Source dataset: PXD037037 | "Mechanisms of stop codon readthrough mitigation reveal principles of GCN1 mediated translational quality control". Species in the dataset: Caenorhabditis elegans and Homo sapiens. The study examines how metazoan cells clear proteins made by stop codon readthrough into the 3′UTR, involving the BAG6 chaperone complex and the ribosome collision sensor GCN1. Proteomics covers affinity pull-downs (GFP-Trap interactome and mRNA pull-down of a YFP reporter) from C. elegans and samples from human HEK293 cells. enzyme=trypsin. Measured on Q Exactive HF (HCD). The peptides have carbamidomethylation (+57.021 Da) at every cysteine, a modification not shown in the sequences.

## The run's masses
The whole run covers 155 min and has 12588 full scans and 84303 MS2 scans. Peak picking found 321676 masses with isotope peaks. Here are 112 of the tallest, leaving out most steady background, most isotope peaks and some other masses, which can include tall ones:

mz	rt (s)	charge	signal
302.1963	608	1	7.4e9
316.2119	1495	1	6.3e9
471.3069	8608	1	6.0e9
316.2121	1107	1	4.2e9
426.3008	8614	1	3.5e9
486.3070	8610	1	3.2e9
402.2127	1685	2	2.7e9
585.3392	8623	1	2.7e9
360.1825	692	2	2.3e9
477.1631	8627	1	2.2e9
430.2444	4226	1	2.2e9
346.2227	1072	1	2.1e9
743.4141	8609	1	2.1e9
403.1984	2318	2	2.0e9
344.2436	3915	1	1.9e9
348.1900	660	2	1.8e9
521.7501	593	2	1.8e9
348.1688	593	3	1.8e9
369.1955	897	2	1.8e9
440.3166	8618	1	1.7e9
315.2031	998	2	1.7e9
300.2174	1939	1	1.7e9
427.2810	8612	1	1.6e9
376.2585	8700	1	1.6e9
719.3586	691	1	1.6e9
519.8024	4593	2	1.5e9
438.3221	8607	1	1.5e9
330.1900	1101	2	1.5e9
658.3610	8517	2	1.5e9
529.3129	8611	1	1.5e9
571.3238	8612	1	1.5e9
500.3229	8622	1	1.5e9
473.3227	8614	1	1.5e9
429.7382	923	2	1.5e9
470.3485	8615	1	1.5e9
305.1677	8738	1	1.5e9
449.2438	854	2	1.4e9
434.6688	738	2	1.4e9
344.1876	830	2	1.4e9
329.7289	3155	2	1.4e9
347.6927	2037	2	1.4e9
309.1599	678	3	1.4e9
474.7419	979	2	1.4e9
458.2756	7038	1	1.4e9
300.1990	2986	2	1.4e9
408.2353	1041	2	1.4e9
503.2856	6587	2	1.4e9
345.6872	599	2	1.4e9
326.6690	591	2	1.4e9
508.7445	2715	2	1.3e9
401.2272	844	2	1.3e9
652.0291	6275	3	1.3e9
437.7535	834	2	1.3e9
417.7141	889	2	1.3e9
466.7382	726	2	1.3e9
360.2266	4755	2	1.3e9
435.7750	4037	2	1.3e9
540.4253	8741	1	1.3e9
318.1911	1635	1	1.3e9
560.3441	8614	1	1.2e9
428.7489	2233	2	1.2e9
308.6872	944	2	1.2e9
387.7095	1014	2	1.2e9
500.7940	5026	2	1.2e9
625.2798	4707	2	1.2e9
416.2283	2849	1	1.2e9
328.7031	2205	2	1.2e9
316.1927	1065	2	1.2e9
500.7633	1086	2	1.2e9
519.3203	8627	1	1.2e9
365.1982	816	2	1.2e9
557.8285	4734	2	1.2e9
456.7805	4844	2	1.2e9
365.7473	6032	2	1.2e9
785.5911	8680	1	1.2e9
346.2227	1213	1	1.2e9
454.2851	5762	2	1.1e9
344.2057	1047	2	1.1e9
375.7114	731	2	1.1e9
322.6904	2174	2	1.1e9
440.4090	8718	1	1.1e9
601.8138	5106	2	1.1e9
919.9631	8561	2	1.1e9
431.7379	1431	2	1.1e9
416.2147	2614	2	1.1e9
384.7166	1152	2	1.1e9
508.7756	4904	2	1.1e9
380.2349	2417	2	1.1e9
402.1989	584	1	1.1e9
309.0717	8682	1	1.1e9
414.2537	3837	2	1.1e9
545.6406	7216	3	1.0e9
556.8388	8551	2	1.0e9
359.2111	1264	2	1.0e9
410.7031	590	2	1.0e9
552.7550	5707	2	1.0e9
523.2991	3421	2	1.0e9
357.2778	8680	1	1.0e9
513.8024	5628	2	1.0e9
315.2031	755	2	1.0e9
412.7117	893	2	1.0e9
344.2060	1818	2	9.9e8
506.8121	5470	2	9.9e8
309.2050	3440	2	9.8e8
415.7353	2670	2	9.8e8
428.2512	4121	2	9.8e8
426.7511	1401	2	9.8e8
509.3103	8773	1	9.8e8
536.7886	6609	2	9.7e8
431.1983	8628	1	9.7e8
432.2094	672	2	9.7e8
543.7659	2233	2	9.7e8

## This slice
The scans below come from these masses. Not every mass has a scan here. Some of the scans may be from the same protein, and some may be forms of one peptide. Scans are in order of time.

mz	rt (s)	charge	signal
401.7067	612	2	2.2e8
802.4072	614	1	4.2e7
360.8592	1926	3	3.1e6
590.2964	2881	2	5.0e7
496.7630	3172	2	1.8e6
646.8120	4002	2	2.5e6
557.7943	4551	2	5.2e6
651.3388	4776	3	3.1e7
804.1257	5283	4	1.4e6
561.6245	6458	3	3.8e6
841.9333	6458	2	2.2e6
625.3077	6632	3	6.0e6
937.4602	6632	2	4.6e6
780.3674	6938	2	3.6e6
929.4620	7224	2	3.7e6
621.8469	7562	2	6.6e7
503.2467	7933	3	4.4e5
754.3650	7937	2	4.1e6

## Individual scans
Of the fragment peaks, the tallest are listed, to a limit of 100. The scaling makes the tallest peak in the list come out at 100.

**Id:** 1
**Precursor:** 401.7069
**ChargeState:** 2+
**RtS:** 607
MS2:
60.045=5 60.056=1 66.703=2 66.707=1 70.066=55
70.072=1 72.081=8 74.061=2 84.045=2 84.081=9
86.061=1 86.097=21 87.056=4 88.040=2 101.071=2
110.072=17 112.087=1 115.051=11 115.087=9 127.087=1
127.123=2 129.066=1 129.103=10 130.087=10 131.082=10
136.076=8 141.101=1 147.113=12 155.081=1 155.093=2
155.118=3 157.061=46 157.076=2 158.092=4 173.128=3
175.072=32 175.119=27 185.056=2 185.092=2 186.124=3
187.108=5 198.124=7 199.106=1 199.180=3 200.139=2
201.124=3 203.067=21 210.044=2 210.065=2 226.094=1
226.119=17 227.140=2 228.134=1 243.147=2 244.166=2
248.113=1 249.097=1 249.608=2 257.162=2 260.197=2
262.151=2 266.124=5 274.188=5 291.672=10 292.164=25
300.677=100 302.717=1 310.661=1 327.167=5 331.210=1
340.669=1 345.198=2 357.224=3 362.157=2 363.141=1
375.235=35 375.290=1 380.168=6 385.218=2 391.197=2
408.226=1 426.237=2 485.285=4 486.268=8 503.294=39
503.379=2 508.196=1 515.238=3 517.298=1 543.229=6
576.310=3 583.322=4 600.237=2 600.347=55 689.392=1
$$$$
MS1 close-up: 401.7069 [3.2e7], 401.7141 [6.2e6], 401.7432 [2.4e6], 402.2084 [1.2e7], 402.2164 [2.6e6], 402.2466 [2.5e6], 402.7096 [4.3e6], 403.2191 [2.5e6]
Peak labels: 60.045 (a1); 70.066 (imm(P)); 72.081 (imm(V)); 74.061 (imm(T)); 84.045 (imm(Q-NH3)); 88.040 (imm(D)); 101.071 (imm(Q)); 112.087 (imm(R-NH3)); 158.092 (y1-NH3); 173.128 (int(TV-CO)); 175.072 (a2); 175.119 (y1); 185.056 (b2-H2O); 198.124 (int(PQ-CO)); 201.124 (int(TV)); 203.067 (b2); 226.119 (int(PQ)); 243.147 (y4-H2O^2+); 257.162 (y2-NH3); 274.188 (y2); 291.672 (y5-H2O^2+); 292.164 (y5-NH3^2+); 300.677 (y5^2+); 327.167 (int(PQT)); 357.224 (y3-H2O); 375.235 (y3); 426.237 (int(PQTV)); 485.285 (y4-H2O); 486.268 (y4-NH3); 503.294 (y4); 583.322 (y5-NH3); 600.347 (y5)
Sequence: SDPQTVR
Certainty: 0.98
Protein: Ras-like GTP-binding protein rhoA (rho-1, Q22038)

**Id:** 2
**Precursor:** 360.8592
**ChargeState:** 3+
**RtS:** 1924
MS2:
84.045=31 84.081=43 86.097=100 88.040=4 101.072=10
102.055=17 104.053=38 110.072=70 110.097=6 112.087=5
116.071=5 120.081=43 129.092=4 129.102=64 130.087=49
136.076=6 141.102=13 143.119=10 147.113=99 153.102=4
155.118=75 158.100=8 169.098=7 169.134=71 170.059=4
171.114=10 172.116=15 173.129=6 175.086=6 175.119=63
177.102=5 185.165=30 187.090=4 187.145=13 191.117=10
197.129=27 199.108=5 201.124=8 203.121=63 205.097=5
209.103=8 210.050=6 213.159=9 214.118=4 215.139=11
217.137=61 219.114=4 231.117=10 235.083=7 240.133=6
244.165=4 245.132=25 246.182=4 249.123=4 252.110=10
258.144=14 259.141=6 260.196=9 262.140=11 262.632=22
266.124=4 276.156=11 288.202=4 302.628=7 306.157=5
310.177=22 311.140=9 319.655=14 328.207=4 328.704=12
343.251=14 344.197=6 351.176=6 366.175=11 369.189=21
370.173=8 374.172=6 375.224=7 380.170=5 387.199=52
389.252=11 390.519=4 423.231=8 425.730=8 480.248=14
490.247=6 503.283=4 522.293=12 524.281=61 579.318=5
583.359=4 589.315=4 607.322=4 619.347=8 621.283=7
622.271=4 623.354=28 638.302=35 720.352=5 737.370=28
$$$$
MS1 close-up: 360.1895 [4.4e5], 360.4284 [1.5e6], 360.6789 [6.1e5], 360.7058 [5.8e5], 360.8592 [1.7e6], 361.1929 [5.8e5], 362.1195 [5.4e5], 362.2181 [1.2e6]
Peak labels: 86.097 (imm(L/I)); 88.040 (imm(D)); 104.053 (imm(M)); 110.072 (imm(H)); 112.087 (imm(R-NH3)); 175.119 (y1); 203.121 (a2); 231.117 (b2); 262.632 (y4^2+); 311.140 (y5-NH3^2+); 319.655 (y5^2+); 344.197 (b3); 351.176 (int(VNH)); 369.189 (y6^2+); 370.173 (y3-NH3); 387.199 (y3); 425.730 (y7^2+); 638.302 (y5); 737.370 (y6)
Sequence: VMIVNHPDR
Certainty: 0.99
Protein: Mitochondrial import inner membrane translocase subunit TIM14 (dnj-21, P91454)

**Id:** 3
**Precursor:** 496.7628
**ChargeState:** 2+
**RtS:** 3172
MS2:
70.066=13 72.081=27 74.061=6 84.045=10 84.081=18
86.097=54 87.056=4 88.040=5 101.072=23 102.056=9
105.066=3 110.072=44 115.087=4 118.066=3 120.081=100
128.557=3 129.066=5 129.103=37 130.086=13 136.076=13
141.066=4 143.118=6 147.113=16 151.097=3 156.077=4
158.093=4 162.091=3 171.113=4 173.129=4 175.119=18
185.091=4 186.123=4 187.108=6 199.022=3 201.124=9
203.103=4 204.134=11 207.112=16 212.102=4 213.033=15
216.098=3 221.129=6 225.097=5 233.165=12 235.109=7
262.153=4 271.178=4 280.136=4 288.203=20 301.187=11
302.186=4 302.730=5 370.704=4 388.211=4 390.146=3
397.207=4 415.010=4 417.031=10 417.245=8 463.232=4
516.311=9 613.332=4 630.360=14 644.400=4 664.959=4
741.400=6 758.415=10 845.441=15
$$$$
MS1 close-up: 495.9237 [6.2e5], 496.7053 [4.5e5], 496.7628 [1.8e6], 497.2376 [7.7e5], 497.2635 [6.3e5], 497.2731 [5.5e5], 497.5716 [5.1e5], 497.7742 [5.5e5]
Peak labels: 72.081 (imm(V)); 84.045 (imm(E-H2O)); 86.097 (imm(L/I)); 87.056 (imm(N)); 101.072 (imm(Q)); 102.056 (imm(E)); 120.081 (imm(F)); 158.093 (y1-NH3); 175.119 (y1); 207.112 (a2); 216.098 (int(SQ)); 235.109 (b2); 271.178 (y2-NH3); 288.203 (y2); 370.704 (y6-H2O^2+); 417.245 (y3); 516.311 (y4); 613.332 (y5-NH3); 630.360 (y5); 741.400 (y6-NH3); 758.415 (y6); 845.441 (y7)
Sequence: FSQNVELR
Certainty: 0.99
Protein: NADAR domain-containing protein (C08E8.4, G5EFJ3)

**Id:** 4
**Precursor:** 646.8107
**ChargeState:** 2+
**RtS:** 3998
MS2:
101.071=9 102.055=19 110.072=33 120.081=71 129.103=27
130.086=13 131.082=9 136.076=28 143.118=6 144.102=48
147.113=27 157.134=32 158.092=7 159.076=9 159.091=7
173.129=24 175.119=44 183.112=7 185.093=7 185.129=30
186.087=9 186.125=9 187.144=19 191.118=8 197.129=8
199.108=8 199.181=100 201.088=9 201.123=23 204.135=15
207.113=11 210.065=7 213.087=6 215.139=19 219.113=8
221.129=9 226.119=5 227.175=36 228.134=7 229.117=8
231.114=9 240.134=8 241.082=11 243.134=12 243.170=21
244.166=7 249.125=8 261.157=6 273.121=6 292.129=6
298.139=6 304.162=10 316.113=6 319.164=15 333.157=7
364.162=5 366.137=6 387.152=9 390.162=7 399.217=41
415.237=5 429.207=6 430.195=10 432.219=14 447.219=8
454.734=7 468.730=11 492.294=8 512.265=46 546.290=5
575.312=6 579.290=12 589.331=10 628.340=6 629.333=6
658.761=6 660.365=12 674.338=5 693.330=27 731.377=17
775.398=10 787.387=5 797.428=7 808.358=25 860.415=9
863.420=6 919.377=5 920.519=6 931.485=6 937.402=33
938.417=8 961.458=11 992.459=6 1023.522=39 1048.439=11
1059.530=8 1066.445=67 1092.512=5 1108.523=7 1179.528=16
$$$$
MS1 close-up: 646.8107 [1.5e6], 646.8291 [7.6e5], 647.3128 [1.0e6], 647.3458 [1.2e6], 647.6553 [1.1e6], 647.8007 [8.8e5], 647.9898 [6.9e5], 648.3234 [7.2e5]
Peak labels: 101.071 (imm(Q)); 102.055 (imm(E)); 120.081 (imm(F)); 158.092 (y1-NH3); 175.119 (y1); 199.181 (a2); 227.175 (b2); 304.162 (y2); 432.219 (y3); 579.290 (y4); 693.330 (y5); 808.358 (y6); 937.402 (y7); 1048.439 (y8-H2O); 1066.445 (y8); 1179.528 (y9)
Sequence: LLEEDNFQER
Certainty: 0.99
Protein: Neuroendocrine protein 7B2 (sbt-1, Q9XTY3)

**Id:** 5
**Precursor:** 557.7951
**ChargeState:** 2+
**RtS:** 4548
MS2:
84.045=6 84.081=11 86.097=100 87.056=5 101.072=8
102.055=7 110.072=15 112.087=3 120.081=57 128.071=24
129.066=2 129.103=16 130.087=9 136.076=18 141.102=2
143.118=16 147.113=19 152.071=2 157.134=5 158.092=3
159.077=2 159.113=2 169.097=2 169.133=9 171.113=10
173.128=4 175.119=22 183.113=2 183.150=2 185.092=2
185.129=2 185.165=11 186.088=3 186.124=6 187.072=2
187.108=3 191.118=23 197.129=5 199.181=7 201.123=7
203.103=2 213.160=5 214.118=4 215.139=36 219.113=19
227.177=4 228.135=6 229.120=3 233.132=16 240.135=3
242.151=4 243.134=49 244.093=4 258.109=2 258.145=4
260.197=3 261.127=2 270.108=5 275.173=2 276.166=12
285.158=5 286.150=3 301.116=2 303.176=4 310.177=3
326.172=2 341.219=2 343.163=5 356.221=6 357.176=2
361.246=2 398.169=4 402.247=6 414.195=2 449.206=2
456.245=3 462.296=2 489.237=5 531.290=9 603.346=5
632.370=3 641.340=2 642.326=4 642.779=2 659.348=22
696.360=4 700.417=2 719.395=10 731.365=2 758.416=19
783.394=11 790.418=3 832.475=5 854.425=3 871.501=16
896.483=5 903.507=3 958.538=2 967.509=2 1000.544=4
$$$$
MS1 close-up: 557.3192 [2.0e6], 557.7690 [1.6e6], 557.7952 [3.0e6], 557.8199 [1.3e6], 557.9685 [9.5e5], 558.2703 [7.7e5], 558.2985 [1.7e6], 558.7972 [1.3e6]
Peak labels: 84.081 (imm(K-NH3)); 86.097 (imm(L/I)); 120.081 (imm(F)); 129.103 (y1-H2O); 130.087 (y1-NH3); 147.113 (y1); 191.118 (a2); 219.113 (b2); 260.197 (y2); 361.246 (y3); 462.296 (y4); 696.360 (y6); 719.395 (y7-CH4SO); 783.394 (y7); 832.475 (y8-CH4SO); 896.483 (y8); 967.509 (y9)
Sequence: FAISSM[+15.9949]TTLK
Certainty: 0.99
Protein: MARVEL domain-containing protein (CELE_Y79H2A.2, Q9U1R9)

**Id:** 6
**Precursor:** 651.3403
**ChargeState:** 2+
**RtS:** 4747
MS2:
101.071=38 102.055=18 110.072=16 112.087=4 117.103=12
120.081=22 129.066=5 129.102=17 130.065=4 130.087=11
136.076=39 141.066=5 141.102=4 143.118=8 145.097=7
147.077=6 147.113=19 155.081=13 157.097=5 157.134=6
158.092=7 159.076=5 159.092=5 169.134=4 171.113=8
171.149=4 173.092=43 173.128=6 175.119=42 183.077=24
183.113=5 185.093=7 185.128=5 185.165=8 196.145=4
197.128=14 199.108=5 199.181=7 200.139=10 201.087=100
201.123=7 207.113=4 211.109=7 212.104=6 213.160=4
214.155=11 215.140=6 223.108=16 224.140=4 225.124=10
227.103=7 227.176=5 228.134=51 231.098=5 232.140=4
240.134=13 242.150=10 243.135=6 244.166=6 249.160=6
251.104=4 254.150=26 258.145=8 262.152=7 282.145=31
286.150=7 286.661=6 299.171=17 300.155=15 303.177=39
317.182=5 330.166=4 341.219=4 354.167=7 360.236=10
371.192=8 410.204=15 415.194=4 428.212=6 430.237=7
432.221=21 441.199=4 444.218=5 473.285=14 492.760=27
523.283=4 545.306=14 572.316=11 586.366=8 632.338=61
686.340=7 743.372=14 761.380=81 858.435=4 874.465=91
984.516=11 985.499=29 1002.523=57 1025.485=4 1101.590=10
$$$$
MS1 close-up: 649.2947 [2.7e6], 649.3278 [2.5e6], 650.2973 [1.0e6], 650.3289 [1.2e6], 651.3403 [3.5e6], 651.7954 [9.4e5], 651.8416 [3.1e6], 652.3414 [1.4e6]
Peak labels: 101.071 (imm(Q)); 102.055 (a1); 112.087 (imm(R-NH3)); 143.118 (int(AV-CO)); 158.092 (y1-NH3); 171.113 (int(AV)); 173.092 (a2); 173.128 (int(SL-CO)); 175.119 (y1); 183.077 (b2-H2O); 183.113 (int(SL-H2O)); 200.139 (int(VQ-CO)); 201.087 (b2); 201.123 (int(SL)); 214.155 (int(QL-CO)); 215.140 (int(LE-CO)); 225.124 (int(LE-H2O)); 228.134 (int(VQ)); 242.150 (int(QL)); 243.135 (int(LE)); 282.145 (b3-H2O); 286.150 (y2-NH3); 299.171 (int(AVQ)); 300.155 (b3); 303.177 (y2); 330.166 (int(LES)); 341.219 (int(VQL)); 371.192 (int(QLE)); 410.204 (b4-H2O); 415.194 (y3-NH3); 428.212 (b4); 432.221 (y3); 492.760 (y8-H2O^2+); 523.283 (b5-H2O); 545.306 (y4); 632.338 (y5); 743.372 (y6-H2O); 761.380 (y6); 874.465 (y7); 984.516 (y8-H2O); 985.499 (y8-NH3); 1002.523 (y8); 1101.590 (y9)
Sequence: EAVQLESLEQR
Certainty: 0.99
Protein: NADAR domain-containing protein (C08E8.4, G5EFJ3)

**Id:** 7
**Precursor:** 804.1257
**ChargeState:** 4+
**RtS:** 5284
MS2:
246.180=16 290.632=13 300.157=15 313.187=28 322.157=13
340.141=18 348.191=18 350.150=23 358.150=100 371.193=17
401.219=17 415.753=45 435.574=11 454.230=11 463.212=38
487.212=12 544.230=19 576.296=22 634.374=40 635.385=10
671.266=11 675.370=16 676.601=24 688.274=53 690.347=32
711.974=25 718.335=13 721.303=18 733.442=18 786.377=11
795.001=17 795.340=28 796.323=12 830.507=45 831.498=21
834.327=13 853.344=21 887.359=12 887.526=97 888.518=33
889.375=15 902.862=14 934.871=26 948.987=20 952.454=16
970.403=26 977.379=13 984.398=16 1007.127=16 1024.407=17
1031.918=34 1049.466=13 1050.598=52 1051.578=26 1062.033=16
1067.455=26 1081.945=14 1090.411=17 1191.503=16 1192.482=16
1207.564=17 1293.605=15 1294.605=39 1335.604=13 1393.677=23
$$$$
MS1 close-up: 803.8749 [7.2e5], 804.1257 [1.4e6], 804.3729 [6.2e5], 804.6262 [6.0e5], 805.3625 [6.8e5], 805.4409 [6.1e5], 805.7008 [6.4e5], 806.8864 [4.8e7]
Peak labels: 246.180 (y2); 340.141 (b3-H2O); 358.150 (b3); 415.753 (y8^2+); 487.212 (int(HYW)); 544.230 (b4); 634.374 (y6); 688.274 (b17^3+); 721.303 (b18^3+); 733.442 (y7); 796.323 (b13-H2O^2+); 830.507 (y8); 887.526 (y9); 1031.918 (b17^2+); 1050.598 (y10); 1090.411 (b9); 1191.503 (b20^2+)
Sequence: GHYWMEGDNPEHRHDSNVYGPVSTSLVK as its M+2 isotope
Certainty: 0.80
Runners-up: GHYWMEGDNPEHRHDSN[+0.9840]VYGPVSTSLVK as its M+1 isotope (0.10)
Protein: Mitochondrial inner membrane protease subunit 2 (immp-2, Q9N371)

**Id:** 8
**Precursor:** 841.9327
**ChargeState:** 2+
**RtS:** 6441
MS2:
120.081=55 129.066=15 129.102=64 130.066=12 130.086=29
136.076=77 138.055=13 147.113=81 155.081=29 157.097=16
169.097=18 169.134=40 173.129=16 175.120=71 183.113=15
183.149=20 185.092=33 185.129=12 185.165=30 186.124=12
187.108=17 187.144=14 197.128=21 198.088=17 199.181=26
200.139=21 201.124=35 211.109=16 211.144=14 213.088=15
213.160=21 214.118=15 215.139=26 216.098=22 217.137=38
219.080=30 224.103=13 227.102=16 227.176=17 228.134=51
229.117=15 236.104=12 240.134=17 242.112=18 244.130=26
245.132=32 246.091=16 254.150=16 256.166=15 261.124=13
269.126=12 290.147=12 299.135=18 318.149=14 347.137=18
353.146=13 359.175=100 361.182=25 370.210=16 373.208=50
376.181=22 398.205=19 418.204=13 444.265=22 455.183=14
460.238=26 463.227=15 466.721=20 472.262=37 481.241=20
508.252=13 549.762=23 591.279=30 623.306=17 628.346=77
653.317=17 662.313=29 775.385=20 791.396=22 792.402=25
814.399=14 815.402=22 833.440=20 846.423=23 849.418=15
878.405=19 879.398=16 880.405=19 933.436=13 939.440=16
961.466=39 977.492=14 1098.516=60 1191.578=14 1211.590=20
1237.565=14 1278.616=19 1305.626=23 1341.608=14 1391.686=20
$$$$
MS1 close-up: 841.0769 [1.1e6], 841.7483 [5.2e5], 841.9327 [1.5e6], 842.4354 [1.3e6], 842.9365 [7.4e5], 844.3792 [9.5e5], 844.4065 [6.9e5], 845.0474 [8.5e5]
Peak labels: 129.102 (y1-H2O); 130.086 (y1-NH3); 147.113 (y1); 217.137 (a2); 244.130 (y2-H2O); 245.132 (b2); 256.166 (int(ALA)); 359.175 (b3); 376.181 (y3); 444.265 (a4); 472.262 (b4); 481.241 (y9^2+); 549.762 (y10^2+); 591.279 (y5); 662.313 (y6); 775.385 (y7); 846.423 (y8); 961.466 (y9); 1098.516 (y10); 1211.590 (y11)
Sequence: IMNLIHDALASQNDK
Certainty: 0.99
Protein: Prion-like-(Q/N-rich)-domain-bearing protein (pqn-70, Q7JLH5)

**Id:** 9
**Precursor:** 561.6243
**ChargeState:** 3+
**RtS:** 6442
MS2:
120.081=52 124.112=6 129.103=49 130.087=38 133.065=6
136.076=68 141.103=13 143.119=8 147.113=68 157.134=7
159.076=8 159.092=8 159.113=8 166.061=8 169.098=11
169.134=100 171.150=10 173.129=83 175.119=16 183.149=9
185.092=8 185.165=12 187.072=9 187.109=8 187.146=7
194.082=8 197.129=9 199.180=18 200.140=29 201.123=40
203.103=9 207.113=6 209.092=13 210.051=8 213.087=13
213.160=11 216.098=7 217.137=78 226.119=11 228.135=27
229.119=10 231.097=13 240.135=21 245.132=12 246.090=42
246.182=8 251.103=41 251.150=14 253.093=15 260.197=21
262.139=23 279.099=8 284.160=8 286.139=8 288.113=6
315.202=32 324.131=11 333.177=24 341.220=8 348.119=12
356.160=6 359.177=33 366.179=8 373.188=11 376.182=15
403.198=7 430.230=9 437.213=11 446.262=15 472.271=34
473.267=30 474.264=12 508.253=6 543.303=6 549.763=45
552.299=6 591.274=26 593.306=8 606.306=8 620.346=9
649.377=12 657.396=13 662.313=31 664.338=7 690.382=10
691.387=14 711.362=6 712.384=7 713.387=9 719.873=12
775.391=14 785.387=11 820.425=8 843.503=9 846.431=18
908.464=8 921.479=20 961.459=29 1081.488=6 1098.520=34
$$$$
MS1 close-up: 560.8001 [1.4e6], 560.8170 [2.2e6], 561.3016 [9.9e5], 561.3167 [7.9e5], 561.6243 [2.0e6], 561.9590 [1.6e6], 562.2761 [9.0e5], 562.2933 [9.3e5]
The same neutral mass as scan 8, in a different charge state and at about the same time. Shared peaks include scan 8's y3, y5, y6, y7, y8, y9, y10 and y10^2+.
Peak labels: 129.103 (y1-H2O); 130.087 (y1-NH3); 147.113 (y1); 217.137 (a2); 245.132 (b2); 262.139 (y2); 324.131 (int(HDA)); 341.220 (int(NLI)); 359.177 (b3); 366.179 (int(IHD)); 376.182 (y3); 437.213 (int(IHDA)); 549.763 (y10^2+); 591.274 (y5); 606.306 (y11^2+); 662.313 (y6); 711.362 (b13^2+); 719.873 (y13^2+); 775.391 (y7); 785.387 (y14^2+); 846.431 (y8); 908.464 (b8); 961.459 (y9); 1081.488 (y10-NH3); 1098.520 (y10)
Sequence: IMNLIHDALASQNDK
Certainty: 0.99
Protein: Prion-like-(Q/N-rich)-domain-bearing protein (pqn-70, Q7JLH5)

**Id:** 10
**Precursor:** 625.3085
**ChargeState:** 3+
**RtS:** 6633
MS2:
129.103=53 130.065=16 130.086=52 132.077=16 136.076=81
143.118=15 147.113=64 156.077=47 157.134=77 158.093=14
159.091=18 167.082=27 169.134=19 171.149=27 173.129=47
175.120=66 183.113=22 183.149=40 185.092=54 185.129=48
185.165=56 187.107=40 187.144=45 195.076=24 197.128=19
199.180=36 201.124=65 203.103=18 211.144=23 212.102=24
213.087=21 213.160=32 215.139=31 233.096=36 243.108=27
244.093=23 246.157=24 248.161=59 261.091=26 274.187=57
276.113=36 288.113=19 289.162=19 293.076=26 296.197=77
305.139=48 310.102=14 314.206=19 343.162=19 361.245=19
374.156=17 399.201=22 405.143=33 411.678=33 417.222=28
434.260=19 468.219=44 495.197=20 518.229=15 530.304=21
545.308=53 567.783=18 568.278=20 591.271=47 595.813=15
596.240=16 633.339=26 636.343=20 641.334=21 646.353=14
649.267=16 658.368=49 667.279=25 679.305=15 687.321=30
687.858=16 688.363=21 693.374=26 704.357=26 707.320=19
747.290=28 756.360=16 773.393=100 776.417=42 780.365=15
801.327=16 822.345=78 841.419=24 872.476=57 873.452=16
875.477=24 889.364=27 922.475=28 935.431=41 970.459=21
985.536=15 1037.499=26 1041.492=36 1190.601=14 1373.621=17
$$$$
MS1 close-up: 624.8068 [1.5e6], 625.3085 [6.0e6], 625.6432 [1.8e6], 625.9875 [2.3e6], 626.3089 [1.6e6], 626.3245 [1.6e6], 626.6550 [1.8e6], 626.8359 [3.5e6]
Peak labels: 158.093 (y1-NH3); 175.120 (y1); 213.087 (b2-CH4SO); 289.162 (y2); 405.143 (b3); 417.222 (y3); 518.229 (b4); 530.304 (y4); 641.334 (y5-NH3); 658.368 (y5); 747.290 (b6); 756.360 (y6-NH3); 773.393 (y6); 872.476 (y7); 889.364 (b8); 985.536 (y8)
Sequence: M[+15.9949]EQINDAALVDQLQNR
Certainty: 0.99
Protein: Prion-like-(Q/N-rich)-domain-bearing protein (pqn-70, Q7JLH5)

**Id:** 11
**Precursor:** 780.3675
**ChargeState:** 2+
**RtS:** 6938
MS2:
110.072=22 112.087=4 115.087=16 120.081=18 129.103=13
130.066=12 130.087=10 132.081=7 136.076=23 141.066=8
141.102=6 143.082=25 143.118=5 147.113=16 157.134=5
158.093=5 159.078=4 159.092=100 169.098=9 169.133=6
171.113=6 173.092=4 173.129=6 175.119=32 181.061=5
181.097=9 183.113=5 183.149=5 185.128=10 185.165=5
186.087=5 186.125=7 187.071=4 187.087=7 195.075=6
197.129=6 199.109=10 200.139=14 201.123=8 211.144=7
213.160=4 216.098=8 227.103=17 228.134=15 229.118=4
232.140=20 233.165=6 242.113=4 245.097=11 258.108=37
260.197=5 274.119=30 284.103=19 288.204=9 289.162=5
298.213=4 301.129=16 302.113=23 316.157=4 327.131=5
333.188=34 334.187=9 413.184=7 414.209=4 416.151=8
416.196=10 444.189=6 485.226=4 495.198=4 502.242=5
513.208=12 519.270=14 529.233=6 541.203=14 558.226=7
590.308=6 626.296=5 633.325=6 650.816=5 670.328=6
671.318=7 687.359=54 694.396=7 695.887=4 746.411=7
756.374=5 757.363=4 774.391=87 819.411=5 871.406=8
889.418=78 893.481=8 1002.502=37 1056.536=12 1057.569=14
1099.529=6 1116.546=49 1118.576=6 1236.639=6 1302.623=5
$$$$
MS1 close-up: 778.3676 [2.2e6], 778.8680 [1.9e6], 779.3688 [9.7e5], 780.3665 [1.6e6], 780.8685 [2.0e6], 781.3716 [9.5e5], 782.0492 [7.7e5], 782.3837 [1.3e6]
Peak labels: 112.087 (imm(R-NH3)); 115.087 (a2); 141.066 (int(TG-H2O)); 141.102 (int(PA-CO)); 143.082 (b2); 158.093 (y1-NH3); 159.078 (int(TG)); 159.092 (imm(W)); 169.098 (int(PA)); 175.119 (y1); 187.071 (int(AD)); 200.139 (int(NL-CO)); 201.123 (int(LD-CO)); 228.134 (int(NL)); 229.118 (int(LD)); 232.140 (y2); 258.108 (b3); 274.119 (int(DW-CO)); 301.129 (int(WN)); 302.113 (int(DW)); 333.188 (y3); 416.196 (a4); 444.189 (b4); 502.242 (y4-NH3); 519.270 (y4); 541.203 (b5-NH3); 558.226 (b5); 590.308 (y5); 670.328 (y6-NH3); 671.318 (b6); 687.359 (y6); 756.374 (y7-H2O); 757.363 (y7-NH3); 774.391 (y7); 871.406 (y8-H2O); 889.418 (y8); 1002.502 (y9); 1099.529 (y10-NH3); 1116.546 (y10); 1302.623 (y11)
Sequence: AADWNLDSPAWTGR
Certainty: 0.99
Protein: NECAP PHear domain-containing protein (ncap-1, Q9N489)

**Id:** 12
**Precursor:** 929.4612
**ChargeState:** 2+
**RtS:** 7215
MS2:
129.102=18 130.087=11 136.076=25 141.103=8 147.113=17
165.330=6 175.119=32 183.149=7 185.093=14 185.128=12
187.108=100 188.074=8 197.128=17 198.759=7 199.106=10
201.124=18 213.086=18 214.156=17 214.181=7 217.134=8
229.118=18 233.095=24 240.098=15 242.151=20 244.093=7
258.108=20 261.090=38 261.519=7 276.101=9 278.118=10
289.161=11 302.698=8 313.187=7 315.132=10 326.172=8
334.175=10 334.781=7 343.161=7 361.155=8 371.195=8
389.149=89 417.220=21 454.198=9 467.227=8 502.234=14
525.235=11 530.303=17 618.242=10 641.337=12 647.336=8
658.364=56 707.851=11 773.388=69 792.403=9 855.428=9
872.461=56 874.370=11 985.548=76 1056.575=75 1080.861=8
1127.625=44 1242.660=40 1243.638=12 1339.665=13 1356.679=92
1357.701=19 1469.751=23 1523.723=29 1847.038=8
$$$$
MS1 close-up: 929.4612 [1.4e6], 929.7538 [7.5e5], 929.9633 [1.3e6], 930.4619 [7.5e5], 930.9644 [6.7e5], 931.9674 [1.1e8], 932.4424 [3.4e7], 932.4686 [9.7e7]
Relative to scan 10, the neutral mass is about 16.00 Da lighter. Shared peaks include scan 10's y1, y2, y3, y4, y5, y6, y7 and y8. Shifted by that mass: that scan's b3 to 389.149, b4 to 502.234.
Peak labels: 175.119 (y1); 185.128 (int(AL)); 214.156 (int(QI-CO)); 233.095 (a2); 240.098 (int(EQ-H2O)); 242.151 (int(QI)); 244.093 (int(DQ)); 258.108 (int(EQ)); 261.090 (b2); 289.161 (y2); 343.161 (int(IND)); 361.155 (a3); 371.195 (int(EQI)); 389.149 (b3); 417.220 (y3); 502.234 (b4); 530.303 (y4); 641.337 (y5-NH3); 658.364 (y5); 773.388 (y6); 855.428 (y7-NH3); 872.461 (y7); 985.548 (y8); 1056.575 (y9); 1127.625 (y10); 1242.660 (y11); 1339.665 (y12-NH3); 1356.679 (y12); 1469.751 (y13)
Sequence: MEQINDAALVDQLQNR
Certainty: 0.99
Protein: Prion-like-(Q/N-rich)-domain-bearing protein (pqn-70, Q7JLH5)

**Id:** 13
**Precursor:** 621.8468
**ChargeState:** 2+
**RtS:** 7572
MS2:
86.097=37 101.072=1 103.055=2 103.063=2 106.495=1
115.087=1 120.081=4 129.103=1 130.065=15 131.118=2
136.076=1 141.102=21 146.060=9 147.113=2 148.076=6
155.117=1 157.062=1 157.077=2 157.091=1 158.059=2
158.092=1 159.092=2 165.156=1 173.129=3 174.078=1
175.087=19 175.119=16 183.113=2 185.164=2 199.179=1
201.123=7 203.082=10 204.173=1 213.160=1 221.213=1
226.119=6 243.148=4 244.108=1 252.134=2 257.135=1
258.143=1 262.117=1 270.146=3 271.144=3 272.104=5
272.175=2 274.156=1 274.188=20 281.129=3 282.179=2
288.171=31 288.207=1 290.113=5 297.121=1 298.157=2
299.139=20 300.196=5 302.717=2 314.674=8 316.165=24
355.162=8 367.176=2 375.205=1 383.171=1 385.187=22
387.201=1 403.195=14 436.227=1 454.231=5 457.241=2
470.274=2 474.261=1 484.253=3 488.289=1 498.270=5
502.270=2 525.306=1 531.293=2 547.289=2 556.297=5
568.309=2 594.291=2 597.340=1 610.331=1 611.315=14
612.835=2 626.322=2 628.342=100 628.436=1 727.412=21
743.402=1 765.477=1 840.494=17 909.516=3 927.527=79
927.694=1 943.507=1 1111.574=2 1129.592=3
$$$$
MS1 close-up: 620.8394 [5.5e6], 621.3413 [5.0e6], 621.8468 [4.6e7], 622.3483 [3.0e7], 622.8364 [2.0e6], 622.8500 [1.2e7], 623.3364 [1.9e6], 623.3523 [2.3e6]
Peak labels: -
Sequence: none found

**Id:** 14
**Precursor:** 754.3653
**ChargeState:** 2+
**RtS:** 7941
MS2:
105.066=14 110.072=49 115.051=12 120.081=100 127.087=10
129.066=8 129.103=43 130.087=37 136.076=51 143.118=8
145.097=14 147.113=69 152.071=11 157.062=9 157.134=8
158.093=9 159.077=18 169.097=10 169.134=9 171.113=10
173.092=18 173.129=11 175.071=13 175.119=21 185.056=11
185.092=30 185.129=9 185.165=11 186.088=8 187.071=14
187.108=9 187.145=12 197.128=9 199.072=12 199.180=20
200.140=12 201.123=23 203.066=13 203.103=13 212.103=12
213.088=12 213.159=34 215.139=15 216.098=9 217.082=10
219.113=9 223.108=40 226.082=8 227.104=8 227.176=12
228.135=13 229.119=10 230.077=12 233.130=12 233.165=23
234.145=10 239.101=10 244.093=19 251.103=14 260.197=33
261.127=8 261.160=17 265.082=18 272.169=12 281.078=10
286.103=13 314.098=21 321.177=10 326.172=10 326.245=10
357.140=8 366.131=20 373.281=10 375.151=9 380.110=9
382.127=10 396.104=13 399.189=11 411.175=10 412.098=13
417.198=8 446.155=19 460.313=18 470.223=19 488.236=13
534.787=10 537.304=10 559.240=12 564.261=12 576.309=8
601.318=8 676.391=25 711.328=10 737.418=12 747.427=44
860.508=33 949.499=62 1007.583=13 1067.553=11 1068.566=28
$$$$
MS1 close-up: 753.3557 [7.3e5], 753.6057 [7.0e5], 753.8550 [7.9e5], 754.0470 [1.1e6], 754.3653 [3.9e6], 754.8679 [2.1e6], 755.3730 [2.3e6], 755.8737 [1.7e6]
Peak labels: 120.081 (imm(F)); 129.103 (y1-H2O); 130.087 (y1-NH3); 147.113 (y1); 175.071 (a2); 185.056 (b2-H2O); 203.066 (b2); 314.098 (b3-H2O); 326.172 (int(LPD)); 446.155 (b4); 537.304 (y5); 559.240 (b5); 737.418 (y7); 949.499 (y9)
Sequence: DSENLPDLSSFGVK
Certainty: 0.90
Protein: Neuroendocrine protein 7B2 (sbt-1, Q9XTY3)

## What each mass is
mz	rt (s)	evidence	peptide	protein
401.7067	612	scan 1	SDPQTVR	rho-1
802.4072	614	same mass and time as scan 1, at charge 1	SDPQTVR	rho-1
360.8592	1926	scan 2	VMIVNHPDR	dnj-21
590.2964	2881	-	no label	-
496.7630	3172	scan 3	FSQNVELR	C08E8.4
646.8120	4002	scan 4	LLEEDNFQER	sbt-1
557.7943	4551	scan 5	FAISSM[+15.9949]TTLK	MARVEL domain-containing protein (Q9U1R9)
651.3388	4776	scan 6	EAVQLESLEQR	C08E8.4
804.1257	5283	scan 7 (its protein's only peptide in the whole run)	GHYWMEGDNPEHRHDSNVYGPVSTSLVK as its M+2 isotope (uncertain)	immp-2 (rests on one peptide)
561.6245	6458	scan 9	IMNLIHDALASQNDK	pqn-70
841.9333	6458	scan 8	IMNLIHDALASQNDK	pqn-70
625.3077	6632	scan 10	M[+15.9949]EQINDAALVDQLQNR	pqn-70
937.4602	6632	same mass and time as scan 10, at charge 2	M[+15.9949]EQINDAALVDQLQNR	pqn-70
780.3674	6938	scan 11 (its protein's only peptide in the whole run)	AADWNLDSPAWTGR	ncap-1 (rests on one peptide)
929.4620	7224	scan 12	MEQINDAALVDQLQNR	pqn-70
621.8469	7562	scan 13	no label	-
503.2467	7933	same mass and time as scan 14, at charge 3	DSENLPDLSSFGVK	sbt-1
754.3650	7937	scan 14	DSENLPDLSSFGVK	sbt-1

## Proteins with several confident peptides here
- Scans 3 and 6: 2 peptides of NADAR domain-containing protein (C08E8.4, G5EFJ3). These scans cover residues 120-127 and 193-203 of its 209 residues.
- Scans 4 and 14: 2 peptides of Neuroendocrine protein 7B2 (sbt-1, Q9XTY3). These scans cover residues 42-55 and 68-77 of its 211 residues.
- Scans 8, 9, 10 and 12: 2 peptides of Prion-like-(Q/N-rich)-domain-bearing protein (pqn-70, Q7JLH5). These scans cover residues 173-203 of its 243 residues.